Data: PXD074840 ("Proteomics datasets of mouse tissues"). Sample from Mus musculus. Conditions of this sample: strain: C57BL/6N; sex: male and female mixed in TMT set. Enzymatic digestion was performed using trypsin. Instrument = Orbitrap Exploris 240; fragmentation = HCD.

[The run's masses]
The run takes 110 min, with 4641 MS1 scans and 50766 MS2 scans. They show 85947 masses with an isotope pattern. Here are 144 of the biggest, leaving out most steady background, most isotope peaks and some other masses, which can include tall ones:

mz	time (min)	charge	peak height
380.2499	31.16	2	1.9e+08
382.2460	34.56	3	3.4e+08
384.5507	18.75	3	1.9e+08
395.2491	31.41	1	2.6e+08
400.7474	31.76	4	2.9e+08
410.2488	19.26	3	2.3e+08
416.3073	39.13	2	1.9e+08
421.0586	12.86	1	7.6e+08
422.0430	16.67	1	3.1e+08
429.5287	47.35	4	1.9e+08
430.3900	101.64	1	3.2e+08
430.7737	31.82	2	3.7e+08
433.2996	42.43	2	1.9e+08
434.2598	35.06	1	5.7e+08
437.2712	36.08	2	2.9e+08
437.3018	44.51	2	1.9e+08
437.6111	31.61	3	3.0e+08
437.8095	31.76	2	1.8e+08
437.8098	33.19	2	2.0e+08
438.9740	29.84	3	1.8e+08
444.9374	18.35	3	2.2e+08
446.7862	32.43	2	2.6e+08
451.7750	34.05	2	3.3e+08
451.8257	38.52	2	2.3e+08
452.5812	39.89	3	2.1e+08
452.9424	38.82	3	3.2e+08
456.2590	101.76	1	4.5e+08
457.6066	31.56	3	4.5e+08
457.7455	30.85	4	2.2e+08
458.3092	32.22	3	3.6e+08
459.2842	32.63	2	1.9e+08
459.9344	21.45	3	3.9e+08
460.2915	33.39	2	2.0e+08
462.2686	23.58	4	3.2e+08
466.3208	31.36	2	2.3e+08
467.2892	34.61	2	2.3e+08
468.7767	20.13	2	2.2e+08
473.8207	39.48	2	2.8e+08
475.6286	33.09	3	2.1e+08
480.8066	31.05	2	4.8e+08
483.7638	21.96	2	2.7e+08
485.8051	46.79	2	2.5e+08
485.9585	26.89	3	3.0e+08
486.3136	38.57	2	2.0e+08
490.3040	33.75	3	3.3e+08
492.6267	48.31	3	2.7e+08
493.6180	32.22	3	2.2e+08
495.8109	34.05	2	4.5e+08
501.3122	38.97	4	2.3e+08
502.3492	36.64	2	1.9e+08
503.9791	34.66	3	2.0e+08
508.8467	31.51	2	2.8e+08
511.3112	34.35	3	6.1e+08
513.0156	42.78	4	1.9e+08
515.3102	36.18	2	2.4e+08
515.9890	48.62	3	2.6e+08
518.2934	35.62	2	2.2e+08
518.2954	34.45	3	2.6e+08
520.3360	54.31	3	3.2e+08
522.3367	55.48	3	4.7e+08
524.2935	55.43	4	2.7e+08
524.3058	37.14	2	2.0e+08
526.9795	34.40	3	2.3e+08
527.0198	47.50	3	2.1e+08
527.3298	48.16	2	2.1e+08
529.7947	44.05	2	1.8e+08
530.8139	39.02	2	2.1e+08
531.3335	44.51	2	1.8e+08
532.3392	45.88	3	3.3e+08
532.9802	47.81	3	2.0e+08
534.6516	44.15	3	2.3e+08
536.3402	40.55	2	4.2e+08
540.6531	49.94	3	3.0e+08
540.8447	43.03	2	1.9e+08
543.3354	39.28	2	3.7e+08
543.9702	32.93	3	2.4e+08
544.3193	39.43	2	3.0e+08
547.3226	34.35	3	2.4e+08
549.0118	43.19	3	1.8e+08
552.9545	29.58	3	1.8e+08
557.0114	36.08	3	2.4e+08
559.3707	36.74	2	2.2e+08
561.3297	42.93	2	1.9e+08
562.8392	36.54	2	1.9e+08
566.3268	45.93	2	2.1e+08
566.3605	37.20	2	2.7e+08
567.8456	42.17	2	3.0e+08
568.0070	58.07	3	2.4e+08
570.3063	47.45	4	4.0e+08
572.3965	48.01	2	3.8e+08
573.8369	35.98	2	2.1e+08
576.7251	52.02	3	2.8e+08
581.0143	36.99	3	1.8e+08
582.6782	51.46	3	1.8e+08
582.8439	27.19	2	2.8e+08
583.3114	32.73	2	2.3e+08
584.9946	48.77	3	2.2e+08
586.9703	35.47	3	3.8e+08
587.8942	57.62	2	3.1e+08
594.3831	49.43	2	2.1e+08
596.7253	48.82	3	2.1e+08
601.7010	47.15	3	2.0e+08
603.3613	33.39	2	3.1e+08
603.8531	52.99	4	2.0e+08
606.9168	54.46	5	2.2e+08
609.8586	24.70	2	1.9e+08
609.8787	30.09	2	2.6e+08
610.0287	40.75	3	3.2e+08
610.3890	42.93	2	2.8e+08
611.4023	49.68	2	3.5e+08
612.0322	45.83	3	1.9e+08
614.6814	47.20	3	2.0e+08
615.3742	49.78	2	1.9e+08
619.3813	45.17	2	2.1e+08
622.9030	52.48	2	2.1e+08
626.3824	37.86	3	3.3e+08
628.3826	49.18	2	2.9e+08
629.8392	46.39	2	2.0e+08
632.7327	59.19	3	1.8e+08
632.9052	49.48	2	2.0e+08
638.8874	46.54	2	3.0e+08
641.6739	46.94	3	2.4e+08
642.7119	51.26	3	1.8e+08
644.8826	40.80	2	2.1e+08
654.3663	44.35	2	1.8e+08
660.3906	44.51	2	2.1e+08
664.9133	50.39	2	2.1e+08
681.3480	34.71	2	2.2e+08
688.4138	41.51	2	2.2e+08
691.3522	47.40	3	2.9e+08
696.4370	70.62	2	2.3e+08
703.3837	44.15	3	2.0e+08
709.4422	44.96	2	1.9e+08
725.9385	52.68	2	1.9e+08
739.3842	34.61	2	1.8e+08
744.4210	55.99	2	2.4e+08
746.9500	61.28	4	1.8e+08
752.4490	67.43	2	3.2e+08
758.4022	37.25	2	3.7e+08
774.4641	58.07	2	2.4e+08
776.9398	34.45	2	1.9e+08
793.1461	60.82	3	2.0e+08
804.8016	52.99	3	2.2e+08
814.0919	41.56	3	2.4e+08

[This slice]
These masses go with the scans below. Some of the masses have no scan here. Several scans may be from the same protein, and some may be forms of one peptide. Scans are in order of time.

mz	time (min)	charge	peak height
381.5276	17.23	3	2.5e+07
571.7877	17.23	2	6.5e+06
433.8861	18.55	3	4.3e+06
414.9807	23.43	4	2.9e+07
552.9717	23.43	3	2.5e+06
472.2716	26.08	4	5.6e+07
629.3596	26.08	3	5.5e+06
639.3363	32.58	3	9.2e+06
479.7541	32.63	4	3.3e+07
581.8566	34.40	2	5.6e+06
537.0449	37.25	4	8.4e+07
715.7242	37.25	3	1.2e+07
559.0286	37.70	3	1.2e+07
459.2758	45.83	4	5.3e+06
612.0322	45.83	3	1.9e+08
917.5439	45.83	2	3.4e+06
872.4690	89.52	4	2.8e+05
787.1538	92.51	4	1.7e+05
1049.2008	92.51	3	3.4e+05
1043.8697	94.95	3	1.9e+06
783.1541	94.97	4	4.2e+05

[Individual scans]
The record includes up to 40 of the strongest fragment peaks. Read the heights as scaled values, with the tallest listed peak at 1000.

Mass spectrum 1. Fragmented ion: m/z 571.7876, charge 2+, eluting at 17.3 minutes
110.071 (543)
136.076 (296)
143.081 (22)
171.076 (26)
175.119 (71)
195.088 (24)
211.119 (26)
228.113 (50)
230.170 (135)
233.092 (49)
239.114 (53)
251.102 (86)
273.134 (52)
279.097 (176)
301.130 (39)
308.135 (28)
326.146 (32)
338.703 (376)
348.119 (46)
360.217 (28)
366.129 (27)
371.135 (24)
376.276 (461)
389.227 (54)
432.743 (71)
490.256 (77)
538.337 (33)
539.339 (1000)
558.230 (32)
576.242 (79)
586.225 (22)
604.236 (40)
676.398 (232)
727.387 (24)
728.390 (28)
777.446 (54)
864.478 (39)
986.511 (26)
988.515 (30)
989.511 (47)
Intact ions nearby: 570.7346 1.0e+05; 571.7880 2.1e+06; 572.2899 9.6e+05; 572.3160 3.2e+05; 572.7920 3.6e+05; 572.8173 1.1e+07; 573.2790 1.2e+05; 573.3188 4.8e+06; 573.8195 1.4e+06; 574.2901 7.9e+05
Assignment: YDSTHYK(tmt) - 99%
From: Aldo-keto reductase family 1 member A1 (Akr1a1, Q9JII6)
Peak annotations:
110.071	immonium H
136.076	immonium Y
211.119	internal TH-CO
230.170	intact tag
239.114	internal TH
251.102	a2
273.134	internal HY-CO
279.097	b2
301.130	internal HY
308.135	internal STH-H2O
326.146	internal STH
348.119	b3-H2O
366.129	b3
376.276	y1
389.227	y4++
432.743	y5++
490.256	y6++
539.339	y2
576.242	a5
586.225	b5-H2O
604.236	b5
676.398	y3
777.446	y4
864.478	y5

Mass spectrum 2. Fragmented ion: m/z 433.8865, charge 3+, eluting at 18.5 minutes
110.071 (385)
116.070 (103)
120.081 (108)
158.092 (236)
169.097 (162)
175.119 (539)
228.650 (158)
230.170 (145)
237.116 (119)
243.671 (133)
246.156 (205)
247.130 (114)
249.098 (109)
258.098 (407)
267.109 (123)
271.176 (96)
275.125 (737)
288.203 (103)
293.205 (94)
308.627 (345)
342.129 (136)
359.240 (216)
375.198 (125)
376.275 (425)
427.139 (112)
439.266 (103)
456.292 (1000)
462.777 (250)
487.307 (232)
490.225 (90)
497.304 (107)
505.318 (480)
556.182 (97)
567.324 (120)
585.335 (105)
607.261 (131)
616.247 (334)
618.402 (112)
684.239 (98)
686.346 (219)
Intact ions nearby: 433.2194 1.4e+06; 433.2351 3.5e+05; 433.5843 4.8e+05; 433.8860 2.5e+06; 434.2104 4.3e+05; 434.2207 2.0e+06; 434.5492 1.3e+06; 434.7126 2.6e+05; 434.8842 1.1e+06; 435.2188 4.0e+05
Assignment: HHPEDVEPALR - 99%
From: Aldo-keto reductase family 1 member A1 (Akr1a1, Q9JII6)
Peak annotations:
110.071	immonium H
158.092	y1-NH3
169.097	internal PA
175.119	y1
228.650	y4++
247.130	a2
271.176	y2-NH3
275.125	b2
288.203	y2
308.627	b5++
342.129	internal PED
359.240	y3
439.266	y4-NH3
456.292	y4
567.324	y5-H2O
585.335	y5
616.247	b5

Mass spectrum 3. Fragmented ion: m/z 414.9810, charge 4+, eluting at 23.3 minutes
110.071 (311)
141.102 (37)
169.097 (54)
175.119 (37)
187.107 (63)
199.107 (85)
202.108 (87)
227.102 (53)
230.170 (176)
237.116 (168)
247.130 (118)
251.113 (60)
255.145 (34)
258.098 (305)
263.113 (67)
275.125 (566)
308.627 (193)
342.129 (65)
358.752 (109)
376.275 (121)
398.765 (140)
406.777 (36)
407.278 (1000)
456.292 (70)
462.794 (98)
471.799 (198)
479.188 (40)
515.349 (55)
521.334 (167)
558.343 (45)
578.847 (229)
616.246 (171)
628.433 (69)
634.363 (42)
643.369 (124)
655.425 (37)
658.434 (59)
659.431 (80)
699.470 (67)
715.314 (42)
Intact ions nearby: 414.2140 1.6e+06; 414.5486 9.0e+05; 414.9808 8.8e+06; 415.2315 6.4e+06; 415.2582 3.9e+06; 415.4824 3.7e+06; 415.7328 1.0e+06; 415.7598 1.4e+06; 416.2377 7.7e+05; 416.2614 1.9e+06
Relative to scan 2, the neutral mass is about 357.26 Da heavier. Shared peaks include scan 2's b2, b5 and b5++. Shifted by that mass, divided by the ion's charge: scan 2's y4++ to 407.278 (y5++ here).
Assignment: HHPEDVEPALRK(tmt) - 99%
From: Aldo-keto reductase family 1 member A1 (Akr1a1, Q9JII6)
Peak annotations:
110.071	immonium H
141.102	internal PA-CO
169.097	internal PA
199.107	internal PE-CO
227.102	internal PE
230.170	intact tag
247.130	a2
251.113	b4++
275.125	b2
308.627	b5++
342.129	internal PED
358.752	y4++
376.275	y1
398.765	y5-NH3++
407.278	y5++
462.794	y6-H2O++
471.799	y6++
479.188	internal HPED
515.349	y2-NH3
521.334	y7++
578.847	y8++
616.246	b5
628.433	y3-NH3
634.363	y9-H2O++
643.369	y9++
699.470	y4-NH3
715.314	b6

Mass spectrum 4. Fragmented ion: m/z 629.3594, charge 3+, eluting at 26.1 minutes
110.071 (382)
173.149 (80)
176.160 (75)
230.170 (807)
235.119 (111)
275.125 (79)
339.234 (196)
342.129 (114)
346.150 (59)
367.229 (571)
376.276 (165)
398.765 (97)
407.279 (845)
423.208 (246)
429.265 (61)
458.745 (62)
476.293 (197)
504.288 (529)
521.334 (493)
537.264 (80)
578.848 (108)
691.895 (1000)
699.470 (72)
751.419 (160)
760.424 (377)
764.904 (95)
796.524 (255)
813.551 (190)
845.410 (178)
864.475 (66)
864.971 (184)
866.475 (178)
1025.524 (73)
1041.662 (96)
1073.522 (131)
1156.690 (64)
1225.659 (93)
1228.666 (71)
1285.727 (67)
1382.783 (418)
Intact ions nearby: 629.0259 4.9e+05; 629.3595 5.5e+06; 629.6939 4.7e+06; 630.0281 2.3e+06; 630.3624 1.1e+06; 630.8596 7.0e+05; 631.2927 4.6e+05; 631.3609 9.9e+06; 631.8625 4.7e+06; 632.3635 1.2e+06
Compared with scan 3, the neutral mass is about 229.16 Da heavier. Recurring here: scan 3's y1, y5++, y7++ and y8++. Moved by the same mass, divided by the ion's charge: that scan's b2 to 504.288, b5 to 845.410, b5++ to 423.208.
Assignment: (tmt)-HHPEDVEPALRK(tmt) - 99%
From: Aldo-keto reductase family 1 member A1 (Akr1a1, Q9JII6)
Peak annotations:
110.071	immonium H
230.170	intact tag
235.119	internal HP
339.234	a1
342.129	internal PED
367.229	b1
376.276	y1
398.765	y5-NH3++
407.279	y5++
423.208	b5++
476.293	a2
504.288	b2
521.334	y7++
537.264	b7++
578.848	y8++
691.895	y10++
699.470	y4-NH3
751.419	y11-H2O++
760.424	y11++
796.524	y5-NH3
813.551	y5
845.410	b5
1041.662	y7
1073.522	b7
1156.690	y8
1285.727	y9
1382.783	y10

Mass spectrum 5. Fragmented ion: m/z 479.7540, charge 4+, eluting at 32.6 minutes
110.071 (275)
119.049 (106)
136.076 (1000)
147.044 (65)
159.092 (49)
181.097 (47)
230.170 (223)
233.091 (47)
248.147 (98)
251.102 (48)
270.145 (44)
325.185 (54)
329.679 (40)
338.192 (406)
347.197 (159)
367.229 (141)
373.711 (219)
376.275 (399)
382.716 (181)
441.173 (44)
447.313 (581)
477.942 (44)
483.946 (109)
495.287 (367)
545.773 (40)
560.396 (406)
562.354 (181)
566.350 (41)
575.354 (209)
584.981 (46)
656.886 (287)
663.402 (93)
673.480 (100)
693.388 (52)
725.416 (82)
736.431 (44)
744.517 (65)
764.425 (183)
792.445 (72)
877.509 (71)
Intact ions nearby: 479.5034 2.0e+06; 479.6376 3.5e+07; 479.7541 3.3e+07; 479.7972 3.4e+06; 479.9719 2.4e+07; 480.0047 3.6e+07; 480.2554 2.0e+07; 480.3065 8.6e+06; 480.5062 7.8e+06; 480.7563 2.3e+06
Assignment: YDSTHYK(tmt)ETWK(tmt) - 98%
From: Aldo-keto reductase family 1 member A1 (Akr1a1, Q9JII6)
Peak annotations:
110.071	immonium H
136.076	immonium Y
159.092	immonium W
230.170	intact tag
251.102	a2
376.275	y1
441.173	internal DSTH
483.946	y7+++
562.354	y2
566.350	y5-H2O++
575.354	y5++
584.981	y10+++
656.886	y6++
663.402	y3
725.416	y7++
792.445	y4

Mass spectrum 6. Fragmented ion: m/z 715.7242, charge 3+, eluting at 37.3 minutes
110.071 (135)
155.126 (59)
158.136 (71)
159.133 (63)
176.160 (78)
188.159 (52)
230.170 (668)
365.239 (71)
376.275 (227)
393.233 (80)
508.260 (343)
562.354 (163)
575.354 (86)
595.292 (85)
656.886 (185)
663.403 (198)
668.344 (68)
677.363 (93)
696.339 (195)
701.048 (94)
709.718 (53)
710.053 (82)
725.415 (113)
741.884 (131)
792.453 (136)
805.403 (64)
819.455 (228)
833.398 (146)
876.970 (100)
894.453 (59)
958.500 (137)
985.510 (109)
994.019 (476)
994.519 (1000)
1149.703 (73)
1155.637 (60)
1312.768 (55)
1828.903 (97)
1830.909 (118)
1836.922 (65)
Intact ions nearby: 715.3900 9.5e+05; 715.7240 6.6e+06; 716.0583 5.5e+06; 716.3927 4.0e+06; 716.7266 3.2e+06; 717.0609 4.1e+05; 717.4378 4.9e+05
Compared with scan 5, the neutral mass is about 229.16 Da heavier. Recurring here: scan 5's y1, y2, y3, y5++, y6++ and y7++.
Assignment: (tmt)-YDSTHYK(tmt)ETWK(tmt) - 99%
From: Aldo-keto reductase family 1 member A1 (Akr1a1, Q9JII6)
Peak annotations:
110.071	immonium H
230.170	intact tag
365.239	a1
376.275	y1
393.233	b1
508.260	b2
562.354	y2
575.354	y5++
595.292	b3
656.886	y6++
663.403	y3
668.344	a4
677.363	b7++
696.339	b4
709.718	prec-H2O+++
710.053	prec-NH3+++
725.415	y7++
741.884	b8++
805.403	a5
819.455	y9++
833.398	b5
876.970	y10++
1149.703	y5
1312.768	y6

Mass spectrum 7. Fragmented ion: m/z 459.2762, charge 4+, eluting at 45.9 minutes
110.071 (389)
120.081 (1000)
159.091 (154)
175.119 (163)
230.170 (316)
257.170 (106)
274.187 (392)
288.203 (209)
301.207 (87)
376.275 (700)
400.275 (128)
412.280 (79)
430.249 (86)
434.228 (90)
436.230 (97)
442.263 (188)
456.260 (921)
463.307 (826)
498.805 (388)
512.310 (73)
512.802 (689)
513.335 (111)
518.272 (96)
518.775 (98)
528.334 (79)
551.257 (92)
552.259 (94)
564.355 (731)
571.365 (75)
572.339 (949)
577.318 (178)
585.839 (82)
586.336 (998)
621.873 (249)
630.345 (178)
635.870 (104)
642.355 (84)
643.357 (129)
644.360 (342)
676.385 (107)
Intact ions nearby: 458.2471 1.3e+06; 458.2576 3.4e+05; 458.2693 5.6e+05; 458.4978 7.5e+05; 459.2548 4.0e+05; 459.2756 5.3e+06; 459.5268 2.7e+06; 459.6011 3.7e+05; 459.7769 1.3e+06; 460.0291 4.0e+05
Assignment: (tmt)-AVPREELFVTSK(tmt) - 99%
From: Aldo-keto reductase family 1 member A1 (Akr1a1, Q9JII6)
Peak annotations:
120.081	immonium F
230.170	intact tag
301.207	b1
376.275	y1
400.275	b2
456.260	b6++
463.307	y2
512.802	b7++
564.355	y3
586.336	b8++
635.870	b9++

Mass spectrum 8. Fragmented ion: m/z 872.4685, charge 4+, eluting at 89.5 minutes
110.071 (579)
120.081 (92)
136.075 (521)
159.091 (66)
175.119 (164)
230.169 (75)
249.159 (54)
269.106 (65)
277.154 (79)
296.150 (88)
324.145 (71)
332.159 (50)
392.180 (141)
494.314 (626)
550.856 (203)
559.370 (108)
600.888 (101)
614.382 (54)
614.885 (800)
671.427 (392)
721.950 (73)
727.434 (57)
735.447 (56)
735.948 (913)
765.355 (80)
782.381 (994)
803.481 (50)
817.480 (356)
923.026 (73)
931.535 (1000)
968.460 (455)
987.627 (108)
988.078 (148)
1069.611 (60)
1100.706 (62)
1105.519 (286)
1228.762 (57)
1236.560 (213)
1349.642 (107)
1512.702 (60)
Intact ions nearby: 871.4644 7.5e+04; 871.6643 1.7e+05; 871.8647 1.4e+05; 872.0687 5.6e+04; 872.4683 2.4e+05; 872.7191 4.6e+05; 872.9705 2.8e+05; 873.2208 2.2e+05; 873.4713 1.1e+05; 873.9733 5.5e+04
Assignment: (tmt)-K(tmt)TLADLQLEYLDLYLMHWPYAFER - 99%
From: Aldo-keto reductase family 1 member A1 (Akr1a1, Q9JII6)
Peak annotations:
110.071	immonium H
120.081	immonium F
136.075	immonium Y
159.091	immonium W
175.119	y1
230.169	intact tag
249.159	internal YL-CO
269.106	internal MH
277.154	internal YL
296.150	internal HW-CO
324.145	internal HW
332.159	internal PYA
392.180	internal YLD
494.314	b5++
550.856	b6++
614.885	b7++
671.427	b8++
727.434	b9-NH3++
735.948	b9++
765.355	y6-NH3
782.381	y6
817.480	b10++
923.026	b12-NH3++
931.535	b12++
968.460	y7
987.627	b5
988.078	b13++
1069.611	b14++
1100.706	b6
1105.519	y8
1228.762	b7
1236.560	y9
1349.642	y10
1512.702	y11

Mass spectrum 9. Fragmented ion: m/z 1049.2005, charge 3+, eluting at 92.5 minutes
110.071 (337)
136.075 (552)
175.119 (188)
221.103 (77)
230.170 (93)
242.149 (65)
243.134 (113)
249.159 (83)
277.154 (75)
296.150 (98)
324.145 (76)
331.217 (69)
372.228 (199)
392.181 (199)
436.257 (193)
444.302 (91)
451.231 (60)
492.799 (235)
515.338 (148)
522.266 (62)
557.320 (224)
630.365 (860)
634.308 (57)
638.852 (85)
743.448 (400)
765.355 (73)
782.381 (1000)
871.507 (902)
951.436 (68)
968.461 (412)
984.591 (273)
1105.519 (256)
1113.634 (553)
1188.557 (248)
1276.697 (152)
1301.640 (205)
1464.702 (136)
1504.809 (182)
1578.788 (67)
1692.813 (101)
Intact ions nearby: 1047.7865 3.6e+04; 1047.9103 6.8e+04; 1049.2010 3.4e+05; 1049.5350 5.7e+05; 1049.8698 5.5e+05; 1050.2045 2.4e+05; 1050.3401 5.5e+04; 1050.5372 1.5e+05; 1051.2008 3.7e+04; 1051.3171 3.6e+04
Compared with scan 8, this peptide measures about 341.27 Da lighter. Recurring here: that scan's y1, y6, y7 and y8.
Assignment: (tmt)-TLADLQLEYLDLYLM(ox)HWPYAFER - 99%
From: Aldo-keto reductase family 1 member A1 (Akr1a1, Q9JII6)
Peak annotations:
110.071	immonium H
136.075	immonium Y
175.119	y1
230.170	intact tag
242.149	internal LQ
243.134	internal LE
249.159	internal YL-CO
277.154	internal YL
296.150	internal HW-CO
324.145	internal HW
331.217	b1
392.181	internal YLD
444.302	b2
451.231	y3
515.338	b3
522.266	y4
630.365	b4
743.448	b5
765.355	y6-NH3
782.381	y6
871.507	b6
951.436	y7-NH3
968.461	y7
984.591	b7
1105.519	y8
1113.634	b8
1188.557	y9-CH4SO
1276.697	b9
1301.640	y10-CH4SO
1464.702	y11-CH4SO
1504.809	b11
1692.813	y13-CH4SO

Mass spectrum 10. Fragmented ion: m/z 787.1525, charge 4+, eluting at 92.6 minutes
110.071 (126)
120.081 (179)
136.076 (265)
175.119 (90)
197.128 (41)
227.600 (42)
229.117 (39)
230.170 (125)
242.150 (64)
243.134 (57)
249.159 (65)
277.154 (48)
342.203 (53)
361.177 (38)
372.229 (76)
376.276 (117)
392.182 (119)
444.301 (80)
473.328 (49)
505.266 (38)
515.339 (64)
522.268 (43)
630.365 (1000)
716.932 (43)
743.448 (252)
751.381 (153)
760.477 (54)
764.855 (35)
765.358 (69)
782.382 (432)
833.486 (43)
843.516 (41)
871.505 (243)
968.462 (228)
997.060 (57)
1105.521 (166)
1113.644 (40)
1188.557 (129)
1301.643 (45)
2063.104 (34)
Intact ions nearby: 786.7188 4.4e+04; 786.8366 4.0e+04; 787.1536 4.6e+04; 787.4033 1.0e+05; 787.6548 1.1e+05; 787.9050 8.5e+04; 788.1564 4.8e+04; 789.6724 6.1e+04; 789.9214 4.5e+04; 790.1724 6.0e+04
Same neutral mass as scan 9, at another charge and at about the same time. The peaks in common include scan 9's b5, b6, b8, y1, y4, y6, y7 and y8.
Assignment: (tmt)-TLADLQLEYLDLYLM(ox)HWPYAFER - 99%
From: Aldo-keto reductase family 1 member A1 (Akr1a1, Q9JII6)
Peak annotations:
110.071	immonium H
120.081	immonium F
136.076	immonium Y
175.119	y1
229.117	internal DL
230.170	intact tag
242.150	internal LQ
243.134	internal LE
249.159	internal YL-CO
277.154	internal YL
342.203	internal LDL
392.182	internal YLD
444.301	b2
505.266	internal YLDL
515.339	b3
522.268	y4
630.365	b4
743.448	b5
764.855	y11++
765.358	y6-NH3
782.382	y6
843.516	a6
871.505	b6
968.462	y7
1105.521	y8
1113.644	b8
1188.557	y9-CH4SO
1301.643	y10-CH4SO

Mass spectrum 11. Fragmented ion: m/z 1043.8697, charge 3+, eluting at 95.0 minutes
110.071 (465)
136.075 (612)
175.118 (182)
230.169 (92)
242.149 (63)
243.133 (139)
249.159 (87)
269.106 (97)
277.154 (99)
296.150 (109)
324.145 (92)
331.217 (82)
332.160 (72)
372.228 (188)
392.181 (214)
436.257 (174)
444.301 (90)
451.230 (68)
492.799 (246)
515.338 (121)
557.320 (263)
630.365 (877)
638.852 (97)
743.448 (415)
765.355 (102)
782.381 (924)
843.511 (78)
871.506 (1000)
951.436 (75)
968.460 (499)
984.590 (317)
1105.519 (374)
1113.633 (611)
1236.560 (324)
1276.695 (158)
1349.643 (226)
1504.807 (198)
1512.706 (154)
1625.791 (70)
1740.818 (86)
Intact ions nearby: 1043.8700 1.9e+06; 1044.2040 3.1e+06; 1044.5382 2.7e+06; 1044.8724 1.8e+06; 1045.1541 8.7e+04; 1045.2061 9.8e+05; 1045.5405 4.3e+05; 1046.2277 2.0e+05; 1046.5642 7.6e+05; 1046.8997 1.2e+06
Against scan 9, this peptide measures about 15.99 Da lighter. Shared peaks include scan 9's b8, b9, b11, y1, y3, y6, y7 and y8.
Assignment: (tmt)-TLADLQLEYLDLYLMHWPYAFER - 99%
From: Aldo-keto reductase family 1 member A1 (Akr1a1, Q9JII6)
Peak annotations:
110.071	immonium H
136.075	immonium Y
175.118	y1
230.169	intact tag
242.149	internal LQ
243.133	internal LE
249.159	internal YL-CO
269.106	internal MH
277.154	internal YL
296.150	internal HW-CO
324.145	internal HW
331.217	b1
332.160	internal PYA
392.181	internal YLD
444.301	b2
451.230	y3
515.338	b3
630.365	b4
743.448	b5
765.355	y6-NH3
782.381	y6
843.511	a6
871.506	b6
951.436	y7-NH3
968.460	y7
984.590	b7
1105.519	y8
1113.633	b8
1236.560	y9
1276.695	b9
1349.643	y10
1504.807	b11
1512.706	y11
1625.791	y12
1740.818	y13

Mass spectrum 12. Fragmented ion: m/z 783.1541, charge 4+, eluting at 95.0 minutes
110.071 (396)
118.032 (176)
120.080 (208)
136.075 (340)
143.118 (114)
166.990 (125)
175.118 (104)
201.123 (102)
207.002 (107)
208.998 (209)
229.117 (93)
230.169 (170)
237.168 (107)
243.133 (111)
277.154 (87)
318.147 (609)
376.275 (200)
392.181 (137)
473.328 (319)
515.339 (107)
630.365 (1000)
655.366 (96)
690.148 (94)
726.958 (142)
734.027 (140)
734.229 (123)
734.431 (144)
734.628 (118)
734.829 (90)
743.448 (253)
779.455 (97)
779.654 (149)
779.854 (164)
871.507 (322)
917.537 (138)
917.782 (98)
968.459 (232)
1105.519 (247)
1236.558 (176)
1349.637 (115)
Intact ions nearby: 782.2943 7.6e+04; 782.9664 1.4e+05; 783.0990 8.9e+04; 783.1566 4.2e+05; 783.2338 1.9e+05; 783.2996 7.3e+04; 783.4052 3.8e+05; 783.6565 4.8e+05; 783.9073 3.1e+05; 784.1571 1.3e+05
The same neutral mass as scan 11, in a different charge state and at about the same time. The peaks in common include scan 11's b4, b5, b6, y1, y7, y8, y9 and y10.
Assignment: (tmt)-TLADLQLEYLDLYLMHWPYAFER - 90%
From: Aldo-keto reductase family 1 member A1 (Akr1a1, Q9JII6)
Peak annotations:
110.071	immonium H
120.080	immonium F
136.075	immonium Y
175.118	y1
201.123	internal DL-CO
229.117	internal DL
230.169	intact tag
243.133	internal LE
277.154	internal YL
392.181	internal YLD
515.339	b3
630.365	b4
743.448	b5
871.507	b6
968.459	y7
1105.519	y8
1236.558	y9
1349.637	y10

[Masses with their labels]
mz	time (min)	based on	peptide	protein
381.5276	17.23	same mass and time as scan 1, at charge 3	YDSTHYK(tmt)	Akr1a1
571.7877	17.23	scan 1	YDSTHYK(tmt)	Akr1a1
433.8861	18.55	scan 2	HHPEDVEPALR	Akr1a1
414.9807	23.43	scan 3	HHPEDVEPALRK(tmt)	Akr1a1
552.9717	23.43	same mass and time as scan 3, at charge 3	HHPEDVEPALRK(tmt)	Akr1a1
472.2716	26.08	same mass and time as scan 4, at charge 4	(tmt)-HHPEDVEPALRK(tmt)	Akr1a1
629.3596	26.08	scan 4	(tmt)-HHPEDVEPALRK(tmt)	Akr1a1
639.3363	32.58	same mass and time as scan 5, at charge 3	YDSTHYK(tmt)ETWK(tmt)	Akr1a1
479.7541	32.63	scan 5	YDSTHYK(tmt)ETWK(tmt)	Akr1a1
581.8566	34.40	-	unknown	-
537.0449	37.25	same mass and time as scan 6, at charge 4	(tmt)-YDSTHYK(tmt)ETWK(tmt)	Akr1a1
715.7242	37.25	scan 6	(tmt)-YDSTHYK(tmt)ETWK(tmt)	Akr1a1
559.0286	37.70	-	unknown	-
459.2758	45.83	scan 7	(tmt)-AVPREELFVTSK(tmt)	Akr1a1
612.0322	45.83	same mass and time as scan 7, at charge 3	(tmt)-AVPREELFVTSK(tmt)	Akr1a1
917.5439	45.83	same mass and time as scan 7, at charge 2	(tmt)-AVPREELFVTSK(tmt)	Akr1a1
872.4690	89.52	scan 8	(tmt)-K(tmt)TLADLQLEYLDLYLMHWPYAFER	Akr1a1
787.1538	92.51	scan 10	(tmt)-TLADLQLEYLDLYLM(ox)HWPYAFER	Akr1a1
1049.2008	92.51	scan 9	(tmt)-TLADLQLEYLDLYLM(ox)HWPYAFER	Akr1a1
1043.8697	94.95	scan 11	(tmt)-TLADLQLEYLDLYLMHWPYAFER	Akr1a1
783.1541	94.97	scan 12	(tmt)-TLADLQLEYLDLYLMHWPYAFER	Akr1a1

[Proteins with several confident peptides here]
- Scans 1, 2, 3, 4, 5, 6, 7, 8, 9, 10, 11 and 12: 7 peptides of Aldo-keto reductase family 1 member A1 (Akr1a1, Q9JII6). These scans cover residues 69-80, 86-120 and 135-145 of its 325 residues.